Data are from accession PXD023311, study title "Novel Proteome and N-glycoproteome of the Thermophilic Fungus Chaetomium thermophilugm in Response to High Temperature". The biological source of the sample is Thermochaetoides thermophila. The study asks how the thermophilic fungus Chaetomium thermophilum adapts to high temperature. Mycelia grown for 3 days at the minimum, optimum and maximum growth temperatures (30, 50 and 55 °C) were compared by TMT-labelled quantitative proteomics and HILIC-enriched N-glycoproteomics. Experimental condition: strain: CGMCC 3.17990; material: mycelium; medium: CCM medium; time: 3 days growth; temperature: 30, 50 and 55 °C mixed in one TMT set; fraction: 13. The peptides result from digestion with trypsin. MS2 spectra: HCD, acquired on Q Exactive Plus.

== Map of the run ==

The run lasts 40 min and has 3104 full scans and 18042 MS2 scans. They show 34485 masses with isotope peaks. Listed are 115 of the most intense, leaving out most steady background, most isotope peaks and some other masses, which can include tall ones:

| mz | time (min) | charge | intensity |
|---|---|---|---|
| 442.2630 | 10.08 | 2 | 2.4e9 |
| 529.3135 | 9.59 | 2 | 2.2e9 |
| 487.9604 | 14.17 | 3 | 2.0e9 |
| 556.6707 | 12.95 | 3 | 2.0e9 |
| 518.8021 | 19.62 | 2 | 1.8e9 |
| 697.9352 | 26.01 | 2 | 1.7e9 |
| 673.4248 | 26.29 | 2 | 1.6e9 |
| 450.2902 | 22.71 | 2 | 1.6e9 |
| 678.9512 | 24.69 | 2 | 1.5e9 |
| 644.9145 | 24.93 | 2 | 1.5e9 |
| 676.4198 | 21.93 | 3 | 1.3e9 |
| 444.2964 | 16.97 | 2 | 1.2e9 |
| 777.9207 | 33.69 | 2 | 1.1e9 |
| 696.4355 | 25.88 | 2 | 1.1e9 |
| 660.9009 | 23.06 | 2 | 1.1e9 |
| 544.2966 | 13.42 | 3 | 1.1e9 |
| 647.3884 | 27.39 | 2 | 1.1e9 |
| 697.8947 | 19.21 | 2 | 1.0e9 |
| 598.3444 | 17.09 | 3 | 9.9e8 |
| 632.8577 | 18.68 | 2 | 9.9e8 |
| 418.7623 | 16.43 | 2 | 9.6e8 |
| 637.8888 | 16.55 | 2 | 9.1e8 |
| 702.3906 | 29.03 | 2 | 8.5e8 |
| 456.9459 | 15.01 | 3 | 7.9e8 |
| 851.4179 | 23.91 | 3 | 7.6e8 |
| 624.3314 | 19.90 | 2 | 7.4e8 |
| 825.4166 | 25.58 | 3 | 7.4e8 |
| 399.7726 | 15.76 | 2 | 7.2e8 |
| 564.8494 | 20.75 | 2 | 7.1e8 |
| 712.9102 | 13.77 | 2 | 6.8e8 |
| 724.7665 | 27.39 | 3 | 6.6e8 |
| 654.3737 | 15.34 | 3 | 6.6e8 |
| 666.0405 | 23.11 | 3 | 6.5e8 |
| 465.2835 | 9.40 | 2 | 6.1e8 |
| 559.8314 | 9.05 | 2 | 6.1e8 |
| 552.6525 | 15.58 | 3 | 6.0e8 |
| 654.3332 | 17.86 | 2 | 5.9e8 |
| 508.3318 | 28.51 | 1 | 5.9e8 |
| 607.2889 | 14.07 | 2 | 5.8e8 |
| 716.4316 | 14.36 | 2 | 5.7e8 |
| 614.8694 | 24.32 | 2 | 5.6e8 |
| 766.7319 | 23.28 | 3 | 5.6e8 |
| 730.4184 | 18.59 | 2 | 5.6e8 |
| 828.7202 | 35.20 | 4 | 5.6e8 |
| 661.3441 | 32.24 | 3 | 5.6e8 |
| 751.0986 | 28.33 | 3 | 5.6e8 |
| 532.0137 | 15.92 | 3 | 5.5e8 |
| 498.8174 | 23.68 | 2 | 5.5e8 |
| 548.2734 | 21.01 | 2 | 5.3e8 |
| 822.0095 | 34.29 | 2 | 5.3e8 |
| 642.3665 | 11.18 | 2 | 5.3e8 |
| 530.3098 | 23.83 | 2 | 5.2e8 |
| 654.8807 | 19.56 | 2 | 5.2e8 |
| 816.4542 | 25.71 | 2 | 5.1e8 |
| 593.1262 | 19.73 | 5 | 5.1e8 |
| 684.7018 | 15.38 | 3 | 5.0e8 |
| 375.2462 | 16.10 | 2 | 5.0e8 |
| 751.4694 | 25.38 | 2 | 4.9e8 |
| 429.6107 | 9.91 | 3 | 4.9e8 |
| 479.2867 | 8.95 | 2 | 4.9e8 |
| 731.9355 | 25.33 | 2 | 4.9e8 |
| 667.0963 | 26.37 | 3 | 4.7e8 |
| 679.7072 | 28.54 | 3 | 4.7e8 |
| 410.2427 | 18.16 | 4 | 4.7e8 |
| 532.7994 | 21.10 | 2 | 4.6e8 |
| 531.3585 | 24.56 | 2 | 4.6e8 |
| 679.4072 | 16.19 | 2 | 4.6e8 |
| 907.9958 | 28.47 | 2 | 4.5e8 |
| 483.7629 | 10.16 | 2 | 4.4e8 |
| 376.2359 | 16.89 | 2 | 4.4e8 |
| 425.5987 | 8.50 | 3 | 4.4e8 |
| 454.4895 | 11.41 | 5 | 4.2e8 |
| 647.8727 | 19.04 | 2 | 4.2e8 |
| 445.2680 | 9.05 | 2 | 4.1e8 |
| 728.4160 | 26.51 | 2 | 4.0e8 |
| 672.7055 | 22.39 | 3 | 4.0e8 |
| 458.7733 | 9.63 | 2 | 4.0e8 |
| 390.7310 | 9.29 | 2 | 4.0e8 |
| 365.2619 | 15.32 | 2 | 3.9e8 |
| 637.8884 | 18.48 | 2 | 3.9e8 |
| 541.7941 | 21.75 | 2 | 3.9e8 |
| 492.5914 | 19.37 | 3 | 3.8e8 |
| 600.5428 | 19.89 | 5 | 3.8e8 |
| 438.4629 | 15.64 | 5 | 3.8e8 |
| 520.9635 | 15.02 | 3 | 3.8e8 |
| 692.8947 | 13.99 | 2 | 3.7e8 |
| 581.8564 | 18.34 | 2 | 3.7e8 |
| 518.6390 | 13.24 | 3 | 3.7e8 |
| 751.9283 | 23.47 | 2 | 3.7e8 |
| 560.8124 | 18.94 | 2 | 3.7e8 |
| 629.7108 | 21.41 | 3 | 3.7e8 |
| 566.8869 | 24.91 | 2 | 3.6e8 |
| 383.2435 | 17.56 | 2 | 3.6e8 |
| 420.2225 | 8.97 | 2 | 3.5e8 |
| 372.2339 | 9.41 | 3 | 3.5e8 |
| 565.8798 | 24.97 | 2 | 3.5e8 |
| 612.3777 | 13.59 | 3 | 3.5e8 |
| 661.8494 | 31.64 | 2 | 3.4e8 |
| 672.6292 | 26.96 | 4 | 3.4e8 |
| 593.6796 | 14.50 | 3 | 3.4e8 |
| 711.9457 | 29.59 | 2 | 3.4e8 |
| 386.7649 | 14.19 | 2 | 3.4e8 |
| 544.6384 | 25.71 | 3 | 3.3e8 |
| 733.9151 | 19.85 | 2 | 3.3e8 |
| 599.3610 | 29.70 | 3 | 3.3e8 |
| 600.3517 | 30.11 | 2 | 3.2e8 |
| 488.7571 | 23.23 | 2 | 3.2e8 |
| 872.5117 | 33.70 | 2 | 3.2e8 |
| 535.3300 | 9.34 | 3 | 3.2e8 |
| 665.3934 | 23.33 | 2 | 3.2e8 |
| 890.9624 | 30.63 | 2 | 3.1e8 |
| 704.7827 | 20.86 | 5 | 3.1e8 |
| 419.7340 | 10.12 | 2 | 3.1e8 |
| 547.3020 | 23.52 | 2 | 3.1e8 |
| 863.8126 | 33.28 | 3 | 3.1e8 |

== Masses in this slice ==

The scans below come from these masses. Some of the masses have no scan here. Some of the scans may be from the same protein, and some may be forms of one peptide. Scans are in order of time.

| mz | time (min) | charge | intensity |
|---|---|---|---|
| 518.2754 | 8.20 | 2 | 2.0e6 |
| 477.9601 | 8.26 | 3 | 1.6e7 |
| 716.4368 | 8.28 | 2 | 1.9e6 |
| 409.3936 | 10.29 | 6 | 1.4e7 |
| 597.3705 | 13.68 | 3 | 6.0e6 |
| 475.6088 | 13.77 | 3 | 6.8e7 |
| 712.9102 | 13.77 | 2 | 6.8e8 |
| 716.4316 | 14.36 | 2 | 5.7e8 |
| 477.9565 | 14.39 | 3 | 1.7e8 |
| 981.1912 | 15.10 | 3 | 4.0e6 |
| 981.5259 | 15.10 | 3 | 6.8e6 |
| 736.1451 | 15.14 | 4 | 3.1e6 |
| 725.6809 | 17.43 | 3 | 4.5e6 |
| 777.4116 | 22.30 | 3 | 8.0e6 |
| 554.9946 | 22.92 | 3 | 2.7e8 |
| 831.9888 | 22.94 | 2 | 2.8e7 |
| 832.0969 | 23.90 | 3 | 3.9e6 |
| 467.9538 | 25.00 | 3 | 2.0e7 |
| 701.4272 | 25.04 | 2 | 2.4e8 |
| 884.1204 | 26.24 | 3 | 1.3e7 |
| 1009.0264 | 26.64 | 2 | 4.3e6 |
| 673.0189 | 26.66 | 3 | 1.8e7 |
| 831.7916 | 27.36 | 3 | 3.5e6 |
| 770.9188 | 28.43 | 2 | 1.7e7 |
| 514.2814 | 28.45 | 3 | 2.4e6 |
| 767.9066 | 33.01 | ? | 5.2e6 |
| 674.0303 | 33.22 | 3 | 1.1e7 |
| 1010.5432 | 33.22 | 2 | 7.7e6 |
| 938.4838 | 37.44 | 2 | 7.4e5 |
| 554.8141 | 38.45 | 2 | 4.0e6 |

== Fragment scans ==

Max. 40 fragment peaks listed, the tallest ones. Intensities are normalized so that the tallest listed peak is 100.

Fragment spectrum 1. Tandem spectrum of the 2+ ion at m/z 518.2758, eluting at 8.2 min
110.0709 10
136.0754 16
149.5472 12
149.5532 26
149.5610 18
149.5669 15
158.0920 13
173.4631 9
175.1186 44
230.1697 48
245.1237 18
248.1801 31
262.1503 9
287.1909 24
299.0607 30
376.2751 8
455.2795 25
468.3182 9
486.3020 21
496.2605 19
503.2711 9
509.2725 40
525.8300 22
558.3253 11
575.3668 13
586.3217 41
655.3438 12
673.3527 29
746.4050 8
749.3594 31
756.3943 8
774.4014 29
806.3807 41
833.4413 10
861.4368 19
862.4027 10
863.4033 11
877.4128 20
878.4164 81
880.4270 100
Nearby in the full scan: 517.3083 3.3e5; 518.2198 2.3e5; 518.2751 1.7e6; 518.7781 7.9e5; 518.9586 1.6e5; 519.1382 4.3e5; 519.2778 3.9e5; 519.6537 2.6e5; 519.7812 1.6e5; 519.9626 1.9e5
Sequence: (+229.16)-GPAMSTSR
Reliability: 0.99
From: Nucleoporin NUP37 (NUP37, G0S2X1, Chaetomium thermophilum)
Peak labels: 158.0920 (y1-NH3), 175.1186 (y1), 230.1697 (intact tag), 245.1237 (y2-NH3), 262.1503 (y2), 287.1909 (b1), 455.2795 (b3), 509.2725 (p-H2O²⁺), 558.3253 (a4), 586.3217 (b4), 655.3438 (b5-H2O), 673.3527 (b5), 746.4050 (a6), 749.3594 (y7), 756.3943 (b6-H2O), 774.4014 (b6), 833.4413 (a7), 861.4368 (b7)

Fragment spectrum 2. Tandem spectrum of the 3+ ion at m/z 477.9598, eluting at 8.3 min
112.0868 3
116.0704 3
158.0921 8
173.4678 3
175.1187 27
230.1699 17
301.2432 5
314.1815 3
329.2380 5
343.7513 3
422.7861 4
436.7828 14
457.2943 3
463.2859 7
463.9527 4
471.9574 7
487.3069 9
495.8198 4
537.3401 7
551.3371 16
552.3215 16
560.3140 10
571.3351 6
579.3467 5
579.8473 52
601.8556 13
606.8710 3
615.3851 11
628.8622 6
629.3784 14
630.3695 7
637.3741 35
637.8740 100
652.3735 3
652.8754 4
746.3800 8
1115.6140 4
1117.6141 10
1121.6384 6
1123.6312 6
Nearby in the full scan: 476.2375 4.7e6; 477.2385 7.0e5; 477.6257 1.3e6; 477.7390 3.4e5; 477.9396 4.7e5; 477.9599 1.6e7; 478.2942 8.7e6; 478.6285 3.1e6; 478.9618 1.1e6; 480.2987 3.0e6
Sequence: (+229.16)-VK(+229.16)GETQGVR
Reliability: 0.99
From: Phosphomevalonate kinase (CTHT_0031080, G0S485, Chaetomium thermophilum)
Peak labels: 112.0868 (Imm-R-NH3), 158.0921 (y1-NH3), 175.1187 (y1), 230.1699 (intact tag), 301.2432 (a1), 314.1815 (y3-NH3), 329.2380 (b1), 343.7513 (b2²⁺), 436.7828 (b4²⁺), 471.9574 (p-H2O³⁺), 487.3069 (b5²⁺), 551.3371 (b6²⁺), 552.3215 (y8²⁺), 560.3140 (y5), 571.3351 (b7-NH3²⁺), 579.8473 (b7²⁺), 629.3784 (b8²⁺), 746.3800 (y7)

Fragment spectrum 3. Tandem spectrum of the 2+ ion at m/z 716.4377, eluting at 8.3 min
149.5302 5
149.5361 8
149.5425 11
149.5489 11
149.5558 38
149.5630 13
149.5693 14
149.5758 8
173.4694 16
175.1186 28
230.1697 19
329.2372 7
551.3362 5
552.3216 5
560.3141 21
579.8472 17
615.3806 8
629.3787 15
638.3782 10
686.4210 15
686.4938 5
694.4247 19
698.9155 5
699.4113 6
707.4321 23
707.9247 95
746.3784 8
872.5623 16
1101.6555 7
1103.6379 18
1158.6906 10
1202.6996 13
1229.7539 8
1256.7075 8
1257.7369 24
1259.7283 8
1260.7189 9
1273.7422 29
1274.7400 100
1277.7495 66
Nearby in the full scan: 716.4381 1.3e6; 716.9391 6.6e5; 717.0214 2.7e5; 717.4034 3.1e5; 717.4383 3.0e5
Same neutral mass as scan 2, at another charge and at about the same time. Shared peaks include scan 2's b1, b6²⁺, b7²⁺, b8²⁺, y1, y5, y7 and y8²⁺.
Sequence: (+229.16)-VK(+229.16)GETQGVR
Reliability: 0.99
From: Phosphomevalonate kinase (CTHT_0031080, G0S485, Chaetomium thermophilum)
Peak labels: 175.1186 (y1), 230.1697 (intact tag), 329.2372 (b1), 551.3362 (b6²⁺), 552.3216 (y8²⁺), 560.3141 (y5), 579.8472 (b7²⁺), 629.3787 (b8²⁺), 686.4938 (b2), 707.4321 (p-H2O²⁺), 707.9247 (p-NH3²⁺), 746.3784 (y7), 872.5623 (b4), 1101.6555 (b6), 1103.6379 (y8), 1158.6906 (b7), 1229.7539 (a8), 1257.7369 (b8)

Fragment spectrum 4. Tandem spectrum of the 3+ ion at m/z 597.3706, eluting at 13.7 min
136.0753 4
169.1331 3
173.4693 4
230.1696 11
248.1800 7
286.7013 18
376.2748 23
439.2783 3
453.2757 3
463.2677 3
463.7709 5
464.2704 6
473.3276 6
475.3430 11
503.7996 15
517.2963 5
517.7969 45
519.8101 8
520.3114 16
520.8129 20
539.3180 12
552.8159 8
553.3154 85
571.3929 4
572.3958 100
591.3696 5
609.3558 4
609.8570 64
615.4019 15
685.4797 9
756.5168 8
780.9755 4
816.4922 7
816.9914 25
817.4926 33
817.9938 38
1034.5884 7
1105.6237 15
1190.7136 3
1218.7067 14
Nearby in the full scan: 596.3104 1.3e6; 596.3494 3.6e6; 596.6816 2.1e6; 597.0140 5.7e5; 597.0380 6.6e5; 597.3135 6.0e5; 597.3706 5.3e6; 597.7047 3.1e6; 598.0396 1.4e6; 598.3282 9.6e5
Sequence: (+229.16)-K(+229.16)SGSSQ(+0.98)ALPVK(+229.16)
Reliability: 0.98
From: SH3b domain-containing protein (CTHT_0004310, G0RZV2, Chaetomium thermophilum)
Peak labels: 230.1696 (intact tag), 286.7013 (y3²⁺), 376.2748 (y1), 453.2757 (b5²⁺), 475.3430 (y2), 517.7969 (b6²⁺), 553.3154 (b7²⁺), 572.3958 (y3), 591.3696 (p-H2O³⁺), 609.8570 (b8²⁺), 685.4797 (y4), 756.5168 (y5), 1034.5884 (b6), 1105.6237 (b7), 1190.7136 (a8), 1218.7067 (b8)

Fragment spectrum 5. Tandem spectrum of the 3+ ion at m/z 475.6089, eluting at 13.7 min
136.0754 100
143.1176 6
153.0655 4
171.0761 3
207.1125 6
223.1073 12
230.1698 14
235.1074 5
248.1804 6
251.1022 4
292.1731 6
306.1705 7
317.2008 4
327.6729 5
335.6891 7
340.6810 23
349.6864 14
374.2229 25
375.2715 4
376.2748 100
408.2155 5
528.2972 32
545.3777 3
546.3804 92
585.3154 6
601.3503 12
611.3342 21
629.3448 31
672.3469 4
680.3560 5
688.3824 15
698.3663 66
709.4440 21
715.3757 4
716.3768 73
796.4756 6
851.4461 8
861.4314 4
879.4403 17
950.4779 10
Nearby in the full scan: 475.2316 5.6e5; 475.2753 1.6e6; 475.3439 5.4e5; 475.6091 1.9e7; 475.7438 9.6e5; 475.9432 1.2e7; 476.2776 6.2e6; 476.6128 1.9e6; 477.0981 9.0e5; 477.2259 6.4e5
Sequence: (+229.16)-SGPGTSYAVK(+229.16)
Reliability: 0.99
From: SH3b domain-containing protein (CTHT_0004310, G0RZV2, Chaetomium thermophilum)
Peak labels: 136.0754 (Imm-Y), 207.1125 (int. YA-CO), 223.1073 (int. SY-CO), 230.1698 (intact tag), 235.1074 (int. YA), 251.1022 (int. SY), 317.2008 (b1), 374.2229 (b2), 376.2748 (y1), 528.2972 (b4), 546.3804 (y3), 601.3503 (a5), 611.3342 (b5-H2O), 629.3448 (b5), 688.3824 (a6), 698.3663 (b6-H2O), 709.4440 (y4), 716.3768 (b6), 796.4756 (y5), 851.4461 (a7), 861.4314 (b7-H2O), 879.4403 (b7), 950.4779 (b8)

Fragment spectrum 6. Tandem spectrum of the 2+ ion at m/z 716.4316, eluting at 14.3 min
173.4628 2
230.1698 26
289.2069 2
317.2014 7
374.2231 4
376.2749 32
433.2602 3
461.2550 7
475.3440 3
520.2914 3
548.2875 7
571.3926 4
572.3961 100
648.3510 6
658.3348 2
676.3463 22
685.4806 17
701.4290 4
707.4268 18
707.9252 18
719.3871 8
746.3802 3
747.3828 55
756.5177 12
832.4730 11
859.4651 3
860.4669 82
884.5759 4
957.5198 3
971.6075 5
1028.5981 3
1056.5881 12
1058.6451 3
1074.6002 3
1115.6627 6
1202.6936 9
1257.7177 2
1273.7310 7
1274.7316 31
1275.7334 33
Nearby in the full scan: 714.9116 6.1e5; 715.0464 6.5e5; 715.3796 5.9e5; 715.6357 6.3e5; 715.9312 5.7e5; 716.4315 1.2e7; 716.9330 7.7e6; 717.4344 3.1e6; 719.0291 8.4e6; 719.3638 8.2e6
Against scan 4, this peptide measures about 358.24 Da lighter. Recurring here: scan 4's y1, y2, y3, y4 and y5. Shifted by that mass: that scan's b6 to 676.3463 (b5 here), b7 to 747.3828 (b6 here), b8 to 860.4669 (b7 here).
Sequence: (+229.16)-SGSSQALPVK(+229.16)
Reliability: 0.99
From: SH3b domain-containing protein (CTHT_0004310, G0RZV2, Chaetomium thermophilum)
Peak labels: 230.1698 (intact tag), 289.2069 (a1), 317.2014 (b1), 374.2231 (b2), 376.2749 (y1), 433.2602 (a3), 461.2550 (b3), 475.3440 (y2), 520.2914 (a4), 548.2875 (b4), 572.3961 (y3), 648.3510 (a5), 658.3348 (b5-H2O), 676.3463 (b5), 685.4806 (y4), 707.4268 (p-H2O²⁺), 707.9252 (p-NH3²⁺), 719.3871 (a6), 747.3828 (b6), 756.5177 (y5), 832.4730 (a7), 860.4669 (b7), 884.5759 (y6), 957.5198 (b8), 971.6075 (y7), 1028.5981 (a9), 1056.5881 (b9), 1058.6451 (y8), 1115.6627 (y9)

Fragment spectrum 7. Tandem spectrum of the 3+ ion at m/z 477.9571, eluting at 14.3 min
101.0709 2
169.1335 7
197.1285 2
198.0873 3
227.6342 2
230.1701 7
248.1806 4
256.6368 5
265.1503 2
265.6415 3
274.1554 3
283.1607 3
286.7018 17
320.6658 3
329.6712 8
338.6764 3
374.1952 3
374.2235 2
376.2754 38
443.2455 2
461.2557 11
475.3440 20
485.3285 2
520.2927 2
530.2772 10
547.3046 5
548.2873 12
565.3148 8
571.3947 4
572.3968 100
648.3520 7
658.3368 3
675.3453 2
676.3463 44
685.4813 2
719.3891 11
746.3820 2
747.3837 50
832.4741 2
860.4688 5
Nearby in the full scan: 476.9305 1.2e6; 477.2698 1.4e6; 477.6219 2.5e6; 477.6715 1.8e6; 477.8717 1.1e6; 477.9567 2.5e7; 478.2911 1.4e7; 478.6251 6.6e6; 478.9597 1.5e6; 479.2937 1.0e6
Same neutral mass as scan 6, at another charge and at about the same time. Recurring here: scan 6's b4, b5, b6, b7, y1, y2, y3 and y4.
Sequence: (+229.16)-SGSSQALPVK(+229.16)
Reliability: 0.99
From: SH3b domain-containing protein (CTHT_0004310, G0RZV2, Chaetomium thermophilum)
Peak labels: 101.0709 (Imm-Q), 169.1335 (int. PV-CO), 197.1285 (int. PV), 230.1701 (intact tag), 286.7018 (y3²⁺), 374.2235 (b2), 376.2754 (y1), 443.2455 (b3-H2O), 461.2557 (b3), 475.3440 (y2), 520.2927 (a4), 530.2772 (b4-H2O), 548.2873 (b4), 572.3968 (y3), 648.3520 (a5), 658.3368 (b5-H2O), 676.3463 (b5), 685.4813 (y4), 719.3891 (a6), 747.3837 (b6), 832.4741 (a7), 860.4688 (b7)

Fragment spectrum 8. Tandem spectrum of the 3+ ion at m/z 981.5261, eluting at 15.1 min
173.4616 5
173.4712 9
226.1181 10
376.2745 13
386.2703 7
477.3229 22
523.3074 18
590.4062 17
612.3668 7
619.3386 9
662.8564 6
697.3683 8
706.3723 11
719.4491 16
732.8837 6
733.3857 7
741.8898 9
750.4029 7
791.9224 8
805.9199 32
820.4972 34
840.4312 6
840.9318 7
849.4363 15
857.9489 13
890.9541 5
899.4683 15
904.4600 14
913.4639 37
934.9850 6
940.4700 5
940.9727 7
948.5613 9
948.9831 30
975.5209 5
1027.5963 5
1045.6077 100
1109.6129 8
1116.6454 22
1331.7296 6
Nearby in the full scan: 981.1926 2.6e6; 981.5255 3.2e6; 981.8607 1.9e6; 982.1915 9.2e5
Sequence: (+229.16)-RPEPSAIEQSSAQSQAPQTELTK(+229.16) isolated at M+1
Reliability: 0.99
From: Uncharacterized protein (CTHT_0026960, G0S6V0, Chaetomium thermophilum)
Peak labels: 226.1181 (int. PQ), 376.2745 (y1), 386.2703 (b1), 477.3229 (y2), 523.3074 (y7²⁺), 590.4062 (y3), 612.3668 (b3), 619.3386 (b9²⁺), 662.8564 (b10²⁺), 697.3683 (b11-H2O²⁺), 706.3723 (b11²⁺), 719.4491 (y4), 732.8837 (b12-H2O²⁺), 733.3857 (b12-H2O²⁺+i), 741.8898 (b12²⁺), 805.9199 (b13²⁺), 820.4972 (y5), 840.4312 (b14-H2O²⁺), 840.9318 (b14-H2O²⁺+i), 849.4363 (b14²⁺), 904.4600 (b15-H2O²⁺), 913.4639 (b15²⁺), 940.4700 (b16-NH3²⁺), 940.9727 (b16-NH3²⁺+i), 948.5613 (y6), 948.9831 (b16²⁺), 975.5209 (p-NH3³⁺), 1027.5963 (y7-H2O), 1045.6077 (y7), 1109.6129 (b8), 1116.6454 (y8), 1331.7296 (y10)

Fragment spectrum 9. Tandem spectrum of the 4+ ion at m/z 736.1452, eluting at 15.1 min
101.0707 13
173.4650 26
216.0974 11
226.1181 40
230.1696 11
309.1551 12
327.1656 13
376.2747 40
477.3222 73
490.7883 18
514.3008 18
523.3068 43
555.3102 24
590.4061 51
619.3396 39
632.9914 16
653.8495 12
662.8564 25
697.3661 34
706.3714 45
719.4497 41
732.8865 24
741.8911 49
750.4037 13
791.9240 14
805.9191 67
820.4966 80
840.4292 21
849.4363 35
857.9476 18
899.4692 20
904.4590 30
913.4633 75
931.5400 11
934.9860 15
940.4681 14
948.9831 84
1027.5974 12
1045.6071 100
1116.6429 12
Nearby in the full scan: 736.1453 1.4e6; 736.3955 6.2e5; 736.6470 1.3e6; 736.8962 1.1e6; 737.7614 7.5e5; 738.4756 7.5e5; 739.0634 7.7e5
Sequence: (+229.16)-RPEPSAIEQSSAQSQAPQTELTK(+229.16)
Reliability: 0.99
From: Uncharacterized protein (CTHT_0026960, G0S6V0, Chaetomium thermophilum)
Peak labels: 101.0707 (Imm-Q), 216.0974 (int. QS), 226.1181 (int. PQ), 230.1696 (intact tag), 309.1551 (int. PQT-H2O), 327.1656 (int. PQT), 376.2747 (y1), 477.3222 (y2), 490.7883 (b7²⁺), 514.3008 (y7-H2O²⁺), 523.3068 (y7²⁺), 555.3102 (b8²⁺), 590.4061 (y3), 619.3396 (b9²⁺), 653.8495 (b10-H2O²⁺), 662.8564 (b10²⁺), 697.3661 (b11-H2O²⁺), 706.3714 (b11²⁺), 719.4497 (y4), 732.8865 (b12-H2O²⁺), 741.8911 (b12²⁺), 805.9191 (b13²⁺), 820.4966 (y5), 840.4292 (b14-H2O²⁺), 849.4363 (b14²⁺), 904.4590 (b15-H2O²⁺), 913.4633 (b15²⁺), 940.4681 (b16-NH3²⁺), 948.9831 (b16²⁺), 1027.5974 (y7-H2O), 1045.6071 (y7), 1116.6429 (y8)

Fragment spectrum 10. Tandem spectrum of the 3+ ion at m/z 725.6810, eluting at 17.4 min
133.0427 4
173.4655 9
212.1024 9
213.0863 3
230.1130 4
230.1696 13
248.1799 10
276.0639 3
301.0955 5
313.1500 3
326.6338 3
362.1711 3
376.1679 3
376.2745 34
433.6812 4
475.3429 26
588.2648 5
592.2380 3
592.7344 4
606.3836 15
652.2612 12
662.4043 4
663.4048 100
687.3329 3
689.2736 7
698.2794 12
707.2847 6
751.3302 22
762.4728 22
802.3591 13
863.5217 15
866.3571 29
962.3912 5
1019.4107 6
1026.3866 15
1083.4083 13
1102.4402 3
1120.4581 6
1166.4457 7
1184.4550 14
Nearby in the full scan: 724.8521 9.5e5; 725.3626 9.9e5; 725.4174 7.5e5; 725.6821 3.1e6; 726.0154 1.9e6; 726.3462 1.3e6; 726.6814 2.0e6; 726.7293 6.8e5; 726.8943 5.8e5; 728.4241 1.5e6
Sequence: (+229.16)-M(+15.99)C(+57.02)DVDC(+57.02)GTQTVGMVK(+229.16)
Reliability: 0.99
From: Phosphomevalonate kinase (CTHT_0031080, G0S485, Chaetomium thermophilum)
Peak labels: 133.0427 (Imm-C(cam)), 212.1024 (int. TQ-H2O), 230.1130 (int. TQ), 230.1696 (intact tag), 276.0639 (int. C(+57.02)D), 376.2745 (y1), 475.3429 (y2), 588.2648 (b3-CH4SO), 606.3836 (y3), 652.2612 (b3), 663.4048 (y4), 687.3329 (b4-CH4SO), 751.3302 (b4), 762.4728 (y5), 802.3591 (b5-CH4SO), 863.5217 (y6), 866.3571 (b5), 962.3912 (b6-CH4SO), 1019.4107 (b7-CH4SO), 1026.3866 (b6), 1083.4083 (b7), 1120.4581 (b8-CH4SO), 1166.4457 (b8-H2O), 1184.4550 (b8)

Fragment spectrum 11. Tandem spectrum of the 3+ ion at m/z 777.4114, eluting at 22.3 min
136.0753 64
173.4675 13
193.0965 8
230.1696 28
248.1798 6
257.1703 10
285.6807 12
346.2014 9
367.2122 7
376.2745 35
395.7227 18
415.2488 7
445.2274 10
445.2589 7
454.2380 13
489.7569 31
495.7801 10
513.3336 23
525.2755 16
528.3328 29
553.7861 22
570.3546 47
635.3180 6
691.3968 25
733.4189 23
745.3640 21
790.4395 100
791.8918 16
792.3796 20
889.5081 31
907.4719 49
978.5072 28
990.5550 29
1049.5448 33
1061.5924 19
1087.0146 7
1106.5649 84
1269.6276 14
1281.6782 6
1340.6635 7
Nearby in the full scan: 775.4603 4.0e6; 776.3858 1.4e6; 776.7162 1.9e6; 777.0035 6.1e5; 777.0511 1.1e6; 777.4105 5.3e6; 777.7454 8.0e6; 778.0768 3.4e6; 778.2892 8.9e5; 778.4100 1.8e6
Sequence: (+229.16)-ANIYTDAAGYATVGYGHK(+229.16)
Reliability: 0.99
From: SH3b domain-containing protein (CTHT_0004310, G0RZV2, Chaetomium thermophilum)
Peak labels: 136.0753 (Imm-Y), 230.1696 (intact tag), 257.1703 (y2²⁺), 285.6807 (y3²⁺), 367.2122 (y4²⁺), 376.2745 (y1), 395.7227 (y5²⁺), 415.2488 (b2), 445.2589 (y6²⁺), 495.7801 (y7²⁺), 513.3336 (y2), 528.3328 (b3), 570.3546 (y3), 691.3968 (b4), 733.4189 (y4), 790.4395 (y5), 889.5081 (y6), 907.4719 (b6), 978.5072 (b7), 990.5550 (y7), 1049.5448 (b8), 1061.5924 (y8), 1106.5649 (b9), 1269.6276 (b10), 1281.6782 (y10), 1340.6635 (b11)

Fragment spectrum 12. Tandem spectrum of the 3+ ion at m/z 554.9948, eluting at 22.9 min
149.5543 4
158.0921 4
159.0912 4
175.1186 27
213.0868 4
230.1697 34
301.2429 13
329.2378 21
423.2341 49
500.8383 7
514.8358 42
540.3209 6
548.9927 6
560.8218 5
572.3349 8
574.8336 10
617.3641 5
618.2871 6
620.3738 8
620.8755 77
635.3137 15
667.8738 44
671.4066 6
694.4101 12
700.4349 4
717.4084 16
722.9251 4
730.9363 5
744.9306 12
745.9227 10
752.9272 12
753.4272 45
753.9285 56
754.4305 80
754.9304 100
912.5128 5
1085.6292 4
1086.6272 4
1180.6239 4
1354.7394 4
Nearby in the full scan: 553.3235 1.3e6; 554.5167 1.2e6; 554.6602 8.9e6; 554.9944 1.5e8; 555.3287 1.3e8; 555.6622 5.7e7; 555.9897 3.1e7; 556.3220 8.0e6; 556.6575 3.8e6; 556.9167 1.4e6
Sequence: (+229.16)-VWGVK(+229.16)PDFTR
Reliability: 0.99
From: Glutamate carboxypeptidase-like protein (CTHT_0040340, G0S9Y6, Chaetomium thermophilum)
Peak labels: 158.0921 (y1-NH3), 159.0912 (Imm-W), 175.1186 (y1), 213.0868 (int. PD), 230.1697 (intact tag), 301.2429 (a1), 329.2378 (b1), 423.2341 (y3), 514.8358 (b5²⁺), 548.9927 (p-H2O³⁺), 572.3349 (b3), 574.8336 (y8²⁺), 618.2871 (y5-NH3), 620.8755 (b7²⁺), 635.3137 (y5), 667.8738 (y9²⁺), 671.4066 (b4), 694.4101 (b8²⁺), 700.4349 (int. WGVK(+229.16)), 717.4084 (int. K(+229.16)PDF), 744.9306 (b9²⁺)

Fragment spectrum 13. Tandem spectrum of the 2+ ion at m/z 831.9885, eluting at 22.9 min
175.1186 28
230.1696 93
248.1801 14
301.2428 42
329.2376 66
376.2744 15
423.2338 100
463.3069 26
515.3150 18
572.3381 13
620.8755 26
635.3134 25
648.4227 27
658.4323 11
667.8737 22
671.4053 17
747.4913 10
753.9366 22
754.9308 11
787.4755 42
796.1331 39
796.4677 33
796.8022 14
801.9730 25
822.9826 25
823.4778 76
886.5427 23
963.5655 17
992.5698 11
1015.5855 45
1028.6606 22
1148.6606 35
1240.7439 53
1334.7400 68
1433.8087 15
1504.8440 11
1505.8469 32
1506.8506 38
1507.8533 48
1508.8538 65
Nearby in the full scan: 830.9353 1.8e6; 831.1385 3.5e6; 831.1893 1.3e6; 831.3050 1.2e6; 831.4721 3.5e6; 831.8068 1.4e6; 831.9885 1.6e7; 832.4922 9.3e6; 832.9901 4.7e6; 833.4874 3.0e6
The same neutral mass as scan 12, at another charge and at about the same time. Shared peaks include scan 12's b1, b3, b4, b7²⁺, y1, y3, y5 and y9²⁺.
Sequence: (+229.16)-VWGVK(+229.16)PDFTR
Reliability: 0.99
From: Glutamate carboxypeptidase-like protein (CTHT_0040340, G0S9Y6, Chaetomium thermophilum)
Peak labels: 175.1186 (y1), 230.1696 (intact tag), 301.2428 (a1), 329.2376 (b1), 423.2338 (y3), 515.3150 (b2), 572.3381 (b3), 620.8755 (b7²⁺), 635.3134 (y5), 667.8737 (y9²⁺), 671.4053 (b4), 822.9826 (p-H2O²⁺), 823.4778 (p-NH3²⁺), 992.5698 (y6), 1028.6606 (b5), 1148.6606 (y8), 1240.7439 (b7), 1334.7400 (y9)

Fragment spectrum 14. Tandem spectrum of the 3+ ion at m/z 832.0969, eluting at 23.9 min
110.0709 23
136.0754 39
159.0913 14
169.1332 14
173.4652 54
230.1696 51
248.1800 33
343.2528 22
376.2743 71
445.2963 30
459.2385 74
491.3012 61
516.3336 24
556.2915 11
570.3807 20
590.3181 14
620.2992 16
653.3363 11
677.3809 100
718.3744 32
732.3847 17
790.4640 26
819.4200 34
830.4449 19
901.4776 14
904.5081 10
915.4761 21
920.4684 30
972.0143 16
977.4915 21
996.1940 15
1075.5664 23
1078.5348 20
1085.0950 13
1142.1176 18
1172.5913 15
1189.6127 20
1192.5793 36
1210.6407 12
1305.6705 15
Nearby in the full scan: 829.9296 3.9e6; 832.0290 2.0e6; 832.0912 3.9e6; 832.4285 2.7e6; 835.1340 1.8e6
Sequence: (+229.16)-ISC(+57.02)QTTGTNINGNNLWDK(+229.16)
Reliability: 0.99
From: SH3b domain-containing protein (CTHT_0004310, G0RZV2, Chaetomium thermophilum)
Peak labels: 159.0913 (Imm-W), 230.1696 (intact tag), 343.2528 (b1), 376.2743 (y1), 491.3012 (y2), 590.3181 (b3), 677.3809 (y3), 718.3744 (b4), 790.4640 (y4), 819.4200 (b5), 904.5081 (y5), 920.4684 (b6), 977.4915 (b7), 1075.5664 (y7), 1078.5348 (b8), 1172.5913 (y8-NH3), 1189.6127 (y8), 1192.5793 (b9), 1305.6705 (b10)

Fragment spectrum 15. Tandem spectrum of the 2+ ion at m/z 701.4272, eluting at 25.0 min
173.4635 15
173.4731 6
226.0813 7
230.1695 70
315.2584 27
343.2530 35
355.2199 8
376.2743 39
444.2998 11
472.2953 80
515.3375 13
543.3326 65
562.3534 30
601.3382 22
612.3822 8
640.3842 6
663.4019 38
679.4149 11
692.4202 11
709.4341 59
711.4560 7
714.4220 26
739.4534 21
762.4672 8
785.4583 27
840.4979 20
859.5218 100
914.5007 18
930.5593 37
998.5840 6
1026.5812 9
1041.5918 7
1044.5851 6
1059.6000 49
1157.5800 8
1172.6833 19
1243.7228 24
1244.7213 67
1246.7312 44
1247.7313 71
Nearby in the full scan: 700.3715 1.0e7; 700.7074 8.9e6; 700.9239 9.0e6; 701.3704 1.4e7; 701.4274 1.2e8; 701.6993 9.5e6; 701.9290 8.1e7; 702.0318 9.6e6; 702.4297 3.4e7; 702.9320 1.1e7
Sequence: (+229.16)-IEAPVTWK(+229.16)
Reliability: 0.99
From: Putative transporter protein (CTHT_0019260, G0S312, Chaetomium thermophilum)
Peak labels: 230.1695 (intact tag), 315.2584 (a1), 343.2530 (b1), 376.2743 (y1), 444.2998 (a2), 472.2953 (b2), 515.3375 (a3), 543.3326 (b3), 562.3534 (y2), 640.3842 (b4), 663.4019 (y3), 692.4202 (p-H2O²⁺), 711.4560 (a5), 739.4534 (b5), 762.4672 (y4), 840.4979 (b6), 859.5218 (y5), 930.5593 (y6), 998.5840 (a7), 1026.5812 (b7), 1041.5918 (y7-H2O), 1059.6000 (y7)

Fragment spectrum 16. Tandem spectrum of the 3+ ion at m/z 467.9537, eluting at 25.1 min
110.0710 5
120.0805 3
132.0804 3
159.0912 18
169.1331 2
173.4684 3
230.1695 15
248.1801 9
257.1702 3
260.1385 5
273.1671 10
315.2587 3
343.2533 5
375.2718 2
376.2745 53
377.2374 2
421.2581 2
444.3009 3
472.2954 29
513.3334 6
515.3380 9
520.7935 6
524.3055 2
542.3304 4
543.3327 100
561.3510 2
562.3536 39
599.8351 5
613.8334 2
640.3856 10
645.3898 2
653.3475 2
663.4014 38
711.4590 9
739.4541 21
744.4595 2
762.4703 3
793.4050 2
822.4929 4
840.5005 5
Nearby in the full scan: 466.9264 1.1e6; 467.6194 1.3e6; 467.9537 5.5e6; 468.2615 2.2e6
The same neutral mass as scan 15, in a different charge state and at about the same time. The peaks in common include that scan's b3, b4, b5, b6, y1, y2, y3 and y4.
Sequence: (+229.16)-IEAPVTWK(+229.16)
Reliability: 0.99
From: Putative transporter protein (CTHT_0019260, G0S312, Chaetomium thermophilum)
Peak labels: 159.0912 (Imm-W), 230.1695 (intact tag), 273.1671 (y2-NH3²⁺), 315.2587 (a1), 343.2533 (b1), 376.2745 (y1), 421.2581 (y5-H2O²⁺), 444.3009 (a2), 472.2954 (b2), 515.3380 (a3), 543.3327 (b3), 562.3536 (y2), 640.3856 (b4), 645.3898 (y3-H2O), 663.4014 (y3), 711.4590 (a5), 739.4541 (b5), 744.4595 (y4-H2O), 762.4703 (y4), 822.4929 (b6-H2O), 840.5005 (b6)

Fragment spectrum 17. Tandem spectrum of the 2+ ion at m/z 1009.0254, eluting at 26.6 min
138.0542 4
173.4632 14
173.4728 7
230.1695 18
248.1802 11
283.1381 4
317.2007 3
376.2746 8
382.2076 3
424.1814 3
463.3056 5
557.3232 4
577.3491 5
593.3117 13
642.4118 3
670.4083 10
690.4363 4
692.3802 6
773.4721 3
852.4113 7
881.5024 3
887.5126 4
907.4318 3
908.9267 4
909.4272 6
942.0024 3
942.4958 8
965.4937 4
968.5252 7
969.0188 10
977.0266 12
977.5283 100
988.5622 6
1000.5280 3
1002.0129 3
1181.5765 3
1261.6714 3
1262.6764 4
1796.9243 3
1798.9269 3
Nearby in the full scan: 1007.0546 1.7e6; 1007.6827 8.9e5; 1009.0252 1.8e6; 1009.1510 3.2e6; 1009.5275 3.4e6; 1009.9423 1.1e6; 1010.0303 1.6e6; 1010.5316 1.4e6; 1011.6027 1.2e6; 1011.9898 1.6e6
Sequence: (+229.16)-SFEVC(+57.02)ITNM(+15.99)LNSK(+229.16)
Reliability: 0.99
From: SH3b domain-containing protein (CTHT_0004310, G0RZV2, Chaetomium thermophilum)
Peak labels: 230.1695 (intact tag), 317.2007 (b1), 376.2746 (y1), 463.3056 (y2), 577.3491 (y3), 593.3117 (b3), 690.4363 (y4), 692.3802 (b4), 773.4721 (y5-CH4SO), 852.4113 (b5), 887.5126 (y6-CH4SO), 965.4937 (b6), 977.0266 (p-CH4SO²⁺), 988.5622 (y7-CH4SO), 1261.6714 (y9-CH4SO), 1262.6764 (y9-CH4SO+i)

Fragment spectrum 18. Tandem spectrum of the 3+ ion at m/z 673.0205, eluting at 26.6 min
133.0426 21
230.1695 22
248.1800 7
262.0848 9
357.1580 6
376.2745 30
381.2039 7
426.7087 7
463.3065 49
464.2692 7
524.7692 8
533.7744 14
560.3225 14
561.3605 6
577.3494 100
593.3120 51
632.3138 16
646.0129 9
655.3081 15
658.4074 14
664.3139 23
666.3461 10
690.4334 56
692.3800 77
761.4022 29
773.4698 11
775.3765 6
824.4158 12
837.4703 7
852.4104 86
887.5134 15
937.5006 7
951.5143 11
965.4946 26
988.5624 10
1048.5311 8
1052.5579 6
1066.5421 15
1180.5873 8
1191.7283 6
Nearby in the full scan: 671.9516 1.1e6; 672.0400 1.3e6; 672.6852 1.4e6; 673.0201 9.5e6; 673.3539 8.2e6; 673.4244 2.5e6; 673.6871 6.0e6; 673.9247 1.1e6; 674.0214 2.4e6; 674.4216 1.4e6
Same neutral mass as scan 17, at another charge and at about the same time. Shared peaks include scan 17's b3, b4, b5, b6, y1, y2, y3 and y4.
Sequence: (+229.16)-SFEVC(+57.02)ITNM(+15.99)LNSK(+229.16)
Reliability: 0.99
From: SH3b domain-containing protein (CTHT_0004310, G0RZV2, Chaetomium thermophilum)
Peak labels: 133.0426 (Imm-C(cam)), 230.1695 (intact tag), 262.0848 (int. NM(+15.99)), 376.2745 (y1), 463.3065 (y2), 464.2692 (b2), 560.3225 (y3-NH3), 577.3494 (y3), 593.3120 (b3), 690.4334 (y4), 692.3800 (b4), 773.4698 (y5-CH4SO), 824.4158 (a5), 837.4703 (y5), 852.4104 (b5), 887.5134 (y6-CH4SO), 937.5006 (a6), 951.5143 (y6), 965.4946 (b6), 988.5624 (y7-CH4SO), 1048.5311 (b7-H2O), 1052.5579 (y7), 1066.5421 (b7), 1180.5873 (b8)

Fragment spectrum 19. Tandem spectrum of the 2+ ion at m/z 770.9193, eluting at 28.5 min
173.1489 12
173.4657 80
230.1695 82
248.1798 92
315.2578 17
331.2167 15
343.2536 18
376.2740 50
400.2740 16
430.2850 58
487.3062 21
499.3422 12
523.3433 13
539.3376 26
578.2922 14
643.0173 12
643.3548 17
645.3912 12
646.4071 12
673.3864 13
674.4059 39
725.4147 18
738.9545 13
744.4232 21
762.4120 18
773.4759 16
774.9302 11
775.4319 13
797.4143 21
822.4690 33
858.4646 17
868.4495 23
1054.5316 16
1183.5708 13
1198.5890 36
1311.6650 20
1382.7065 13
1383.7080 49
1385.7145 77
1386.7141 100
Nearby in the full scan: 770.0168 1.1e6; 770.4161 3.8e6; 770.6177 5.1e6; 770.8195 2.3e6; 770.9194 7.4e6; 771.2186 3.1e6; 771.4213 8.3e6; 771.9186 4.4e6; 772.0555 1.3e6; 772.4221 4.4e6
Sequence: (+229.16)-LGSWANC(+57.02)FK(+229.16)
Reliability: 0.99
From: Putative transporter protein (CTHT_0019260, G0S312, Chaetomium thermophilum)
Peak labels: 230.1695 (intact tag), 315.2578 (a1), 343.2536 (b1), 376.2740 (y1), 400.2740 (b2), 487.3062 (b3), 523.3433 (y2), 645.3912 (a4), 673.3864 (b4), 744.4232 (b5), 762.4120 (p-NH3²⁺), 797.4143 (y4), 858.4646 (b6), 868.4495 (y5), 1054.5316 (y6), 1198.5890 (y8)

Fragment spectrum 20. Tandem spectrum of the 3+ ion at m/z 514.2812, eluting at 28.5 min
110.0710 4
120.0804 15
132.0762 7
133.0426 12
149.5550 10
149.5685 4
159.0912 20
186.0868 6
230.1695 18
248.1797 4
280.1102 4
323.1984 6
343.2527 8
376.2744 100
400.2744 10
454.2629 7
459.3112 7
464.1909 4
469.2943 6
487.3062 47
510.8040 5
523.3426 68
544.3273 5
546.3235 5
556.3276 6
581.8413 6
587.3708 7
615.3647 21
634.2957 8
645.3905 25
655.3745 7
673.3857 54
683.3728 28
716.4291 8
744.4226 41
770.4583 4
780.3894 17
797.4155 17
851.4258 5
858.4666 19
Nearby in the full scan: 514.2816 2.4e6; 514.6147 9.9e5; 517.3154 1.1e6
Same neutral mass as scan 19, at another charge and at about the same time. The peaks in common include scan 19's b2, b3, b4, b5, b6, y1, y2 and y4.
Sequence: (+229.16)-LGSWANC(+57.02)FK(+229.16)
Reliability: 0.99
From: Putative transporter protein (CTHT_0019260, G0S312, Chaetomium thermophilum)
Peak labels: 120.0804 (Imm-F), 133.0426 (Imm-C(cam)), 159.0912 (Imm-W), 186.0868 (int. AN), 230.1695 (intact tag), 343.2527 (b1), 376.2744 (y1), 400.2744 (b2), 459.3112 (a3), 469.2943 (b3-H2O), 487.3062 (b3), 523.3426 (y2), 645.3905 (a4), 655.3745 (b4-H2O), 673.3857 (b4), 683.3728 (y3), 716.4291 (a5), 744.4226 (b5), 780.3894 (y4-NH3), 797.4155 (y4), 851.4258 (y5-NH3), 858.4666 (b6)

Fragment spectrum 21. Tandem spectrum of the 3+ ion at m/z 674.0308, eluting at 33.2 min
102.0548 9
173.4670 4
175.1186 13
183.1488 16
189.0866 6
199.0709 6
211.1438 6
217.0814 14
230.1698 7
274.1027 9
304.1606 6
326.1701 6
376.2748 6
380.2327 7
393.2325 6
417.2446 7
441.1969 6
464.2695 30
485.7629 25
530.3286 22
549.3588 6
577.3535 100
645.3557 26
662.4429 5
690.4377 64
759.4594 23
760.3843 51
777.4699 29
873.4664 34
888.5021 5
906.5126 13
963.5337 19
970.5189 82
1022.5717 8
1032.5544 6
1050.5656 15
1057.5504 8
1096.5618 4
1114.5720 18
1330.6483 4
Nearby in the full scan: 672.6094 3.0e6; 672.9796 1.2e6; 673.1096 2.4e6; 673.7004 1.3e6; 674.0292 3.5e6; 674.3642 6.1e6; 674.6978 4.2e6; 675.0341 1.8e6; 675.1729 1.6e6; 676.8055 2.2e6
Sequence: (+229.16)-YALISEGSPLDDLIER
Reliability: 0.99
From: Protein kinase domain-containing protein (CTHT_0036940, G0S7N3, Chaetomium thermophilum)
Peak labels: 102.0548 (Imm-E), 175.1186 (y1), 183.1488 (int. PL-CO), 189.0866 (int. SE-CO), 199.0709 (int. SE-H2O), 211.1438 (int. PL), 217.0814 (int. SE), 230.1698 (intact tag), 274.1027 (int. SEG), 304.1606 (y2), 326.1701 (int. PLD), 393.2325 (b1), 417.2446 (y3), 441.1969 (int. PLDD), 464.2695 (b2), 485.7629 (y8²⁺), 530.3286 (y4), 549.3588 (a3), 577.3535 (b3), 645.3557 (y5), 662.4429 (a4), 690.4377 (b4), 759.4594 (b5-H2O), 760.3843 (y6), 777.4699 (b5), 873.4664 (y7), 888.5021 (b6-H2O), 906.5126 (b6), 963.5337 (b7), 970.5189 (y8), 1022.5717 (a8), 1032.5544 (b8-H2O), 1050.5656 (b8), 1057.5504 (y9), 1096.5618 (y10-H2O), 1114.5720 (y10), 1330.6483 (y12)

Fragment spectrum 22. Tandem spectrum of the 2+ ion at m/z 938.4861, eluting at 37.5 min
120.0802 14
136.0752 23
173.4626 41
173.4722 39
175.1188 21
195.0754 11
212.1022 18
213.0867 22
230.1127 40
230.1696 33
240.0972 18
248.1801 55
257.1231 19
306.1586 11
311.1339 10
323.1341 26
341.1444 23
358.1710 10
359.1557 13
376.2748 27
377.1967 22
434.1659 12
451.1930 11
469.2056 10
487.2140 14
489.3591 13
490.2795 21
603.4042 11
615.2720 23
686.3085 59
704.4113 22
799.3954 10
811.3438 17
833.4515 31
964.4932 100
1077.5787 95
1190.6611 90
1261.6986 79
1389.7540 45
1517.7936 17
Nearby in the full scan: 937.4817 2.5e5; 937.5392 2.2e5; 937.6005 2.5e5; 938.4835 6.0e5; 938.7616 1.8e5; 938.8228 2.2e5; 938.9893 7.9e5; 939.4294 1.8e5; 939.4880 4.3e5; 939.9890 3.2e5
Sequence: (+42.01)-STQQQALIMETILAMR
Reliability: 0.99
From: Transcriptional regulatory protein RXT2 N-terminal domain-containing protein (CTHT_0040860, G0SA35, Chaetomium thermophilum)
Peak labels: 175.1188 (y1), 212.1022 (int. TQ-H2O), 213.0867 (b2-H2O), 230.1127 (int. TQ), 257.1231 (int. QQ), 306.1586 (y2), 341.1444 (b3-H2O), 358.1710 (int. TQQ), 359.1557 (b3), 377.1967 (y3), 469.2056 (b4-H2O), 487.2140 (b4), 490.2795 (y4), 615.2720 (b5), 686.3085 (b6), 704.4113 (y6), 799.3954 (b7), 833.4515 (y7), 964.4932 (y8), 1077.5787 (y9), 1190.6611 (y10), 1261.6986 (y11), 1389.7540 (y12)

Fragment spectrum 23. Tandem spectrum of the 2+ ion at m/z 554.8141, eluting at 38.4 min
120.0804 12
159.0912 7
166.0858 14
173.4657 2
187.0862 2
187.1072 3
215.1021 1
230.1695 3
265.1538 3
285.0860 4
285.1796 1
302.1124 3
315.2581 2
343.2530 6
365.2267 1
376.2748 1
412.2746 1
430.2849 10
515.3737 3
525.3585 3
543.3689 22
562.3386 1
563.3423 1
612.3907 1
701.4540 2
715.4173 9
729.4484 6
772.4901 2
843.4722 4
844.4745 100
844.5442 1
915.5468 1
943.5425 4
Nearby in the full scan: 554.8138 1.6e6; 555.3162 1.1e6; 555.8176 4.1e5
Sequence: (+229.16)-ISLWDVF
Reliability: 0.99
From: ASTRA-associated protein 1 (CTHT_0031140, G0S491, Chaetomium thermophilum)
Peak labels: 120.0804 (Imm-F), 159.0912 (Imm-W), 166.0858 (y1), 187.1072 (int. DV-CO), 215.1021 (int. DV), 230.1695 (intact tag), 265.1538 (y2), 302.1124 (int. WD), 315.2581 (a1), 343.2530 (b1), 412.2746 (b2-H2O), 430.2849 (b2), 515.3737 (a3), 525.3585 (b3-H2O), 543.3689 (b3), 701.4540 (a4), 729.4484 (b4), 844.4745 (b5), 915.5468 (a6), 943.5425 (b6)

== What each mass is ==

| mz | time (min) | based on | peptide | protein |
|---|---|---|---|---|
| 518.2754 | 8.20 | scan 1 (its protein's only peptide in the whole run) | (+229.16)-GPAMSTSR | NUP37 (rests on one peptide) |
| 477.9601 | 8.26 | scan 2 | (+229.16)-VK(+229.16)GETQGVR | Phosphomevalonate kinase (G0S485) |
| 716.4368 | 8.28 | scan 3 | (+229.16)-VK(+229.16)GETQGVR | Phosphomevalonate kinase (G0S485) |
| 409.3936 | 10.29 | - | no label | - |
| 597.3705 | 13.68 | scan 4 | (+229.16)-K(+229.16)SGSSQ(+0.98)ALPVK(+229.16) | SH3b domain-containing protein (G0RZV2) |
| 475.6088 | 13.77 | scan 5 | (+229.16)-SGPGTSYAVK(+229.16) | SH3b domain-containing protein (G0RZV2) |
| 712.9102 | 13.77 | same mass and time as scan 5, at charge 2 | (+229.16)-SGPGTSYAVK(+229.16) | SH3b domain-containing protein (G0RZV2) |
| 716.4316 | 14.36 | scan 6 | (+229.16)-SGSSQALPVK(+229.16) | SH3b domain-containing protein (G0RZV2) |
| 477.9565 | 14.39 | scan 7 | (+229.16)-SGSSQALPVK(+229.16) | SH3b domain-containing protein (G0RZV2) |
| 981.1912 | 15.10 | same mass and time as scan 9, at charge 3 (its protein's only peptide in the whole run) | (+229.16)-RPEPSAIEQSSAQSQAPQTELTK(+229.16) | Uncharacterized protein (G0S6V0) (rests on one peptide) |
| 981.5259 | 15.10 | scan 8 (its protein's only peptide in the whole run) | (+229.16)-RPEPSAIEQSSAQSQAPQTELTK(+229.16) isolated at M+1 | Uncharacterized protein (G0S6V0) (rests on one peptide) |
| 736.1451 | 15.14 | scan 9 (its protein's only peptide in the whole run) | (+229.16)-RPEPSAIEQSSAQSQAPQTELTK(+229.16) | Uncharacterized protein (G0S6V0) (rests on one peptide) |
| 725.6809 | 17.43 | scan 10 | (+229.16)-M(+15.99)C(+57.02)DVDC(+57.02)GTQTVGMVK(+229.16) | Phosphomevalonate kinase (G0S485) |
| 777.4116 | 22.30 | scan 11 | (+229.16)-ANIYTDAAGYATVGYGHK(+229.16) | SH3b domain-containing protein (G0RZV2) |
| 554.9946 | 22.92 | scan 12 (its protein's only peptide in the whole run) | (+229.16)-VWGVK(+229.16)PDFTR | Glutamate carboxypeptidase-like protein (G0S9Y6) (rests on one peptide) |
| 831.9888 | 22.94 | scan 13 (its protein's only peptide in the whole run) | (+229.16)-VWGVK(+229.16)PDFTR | Glutamate carboxypeptidase-like protein (G0S9Y6) (rests on one peptide) |
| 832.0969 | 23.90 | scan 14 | (+229.16)-ISC(+57.02)QTTGTNINGNNLWDK(+229.16) | SH3b domain-containing protein (G0RZV2) |
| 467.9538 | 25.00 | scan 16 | (+229.16)-IEAPVTWK(+229.16) | Putative transporter protein (G0S312) |
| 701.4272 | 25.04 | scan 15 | (+229.16)-IEAPVTWK(+229.16) | Putative transporter protein (G0S312) |
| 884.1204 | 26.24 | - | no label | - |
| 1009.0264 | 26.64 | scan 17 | (+229.16)-SFEVC(+57.02)ITNM(+15.99)LNSK(+229.16) | SH3b domain-containing protein (G0RZV2) |
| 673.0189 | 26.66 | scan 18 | (+229.16)-SFEVC(+57.02)ITNM(+15.99)LNSK(+229.16) | SH3b domain-containing protein (G0RZV2) |
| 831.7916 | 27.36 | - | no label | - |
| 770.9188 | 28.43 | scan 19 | (+229.16)-LGSWANC(+57.02)FK(+229.16) | Putative transporter protein (G0S312) |
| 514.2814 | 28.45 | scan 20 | (+229.16)-LGSWANC(+57.02)FK(+229.16) | Putative transporter protein (G0S312) |
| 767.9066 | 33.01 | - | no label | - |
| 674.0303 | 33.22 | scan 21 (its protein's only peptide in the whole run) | (+229.16)-YALISEGSPLDDLIER | Protein kinase domain-containing protein (G0S7N3) (rests on one peptide) |
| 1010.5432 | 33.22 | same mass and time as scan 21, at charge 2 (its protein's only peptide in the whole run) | (+229.16)-YALISEGSPLDDLIER | Protein kinase domain-containing protein (G0S7N3) (rests on one peptide) |
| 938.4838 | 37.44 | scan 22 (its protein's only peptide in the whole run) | (+42.01)-STQQQALIMETILAMR | Transcriptional regulatory protein RXT2 N-terminal domain-containing protein (G0SA35) (rests on one peptide) |
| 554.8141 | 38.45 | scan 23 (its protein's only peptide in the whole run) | (+229.16)-ISLWDVF | ASTRA-associated protein 1 (G0S491) (rests on one peptide) |

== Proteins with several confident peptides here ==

- Scans 2, 3 and 10: 2 peptides of Phosphomevalonate kinase (CTHT_0031080, G0S485, Chaetomium thermophilum). These scans cover residues 315-329 and 456-464 of its 479 residues.
- Scans 4, 5, 6, 7, 11, 14, 17 and 18: 6 peptides of SH3b domain-containing protein (CTHT_0004310, G0RZV2, Chaetomium thermophilum). These scans cover residues 30-39, 50-67, 120-137, 167-179 and 252-262 of its 263 residues.
- Scans 15, 16, 19 and 20: 2 peptides of Putative transporter protein (CTHT_0019260, G0S312, Chaetomium thermophilum). These scans cover residues 150-157 and 405-413 of its 680 residues.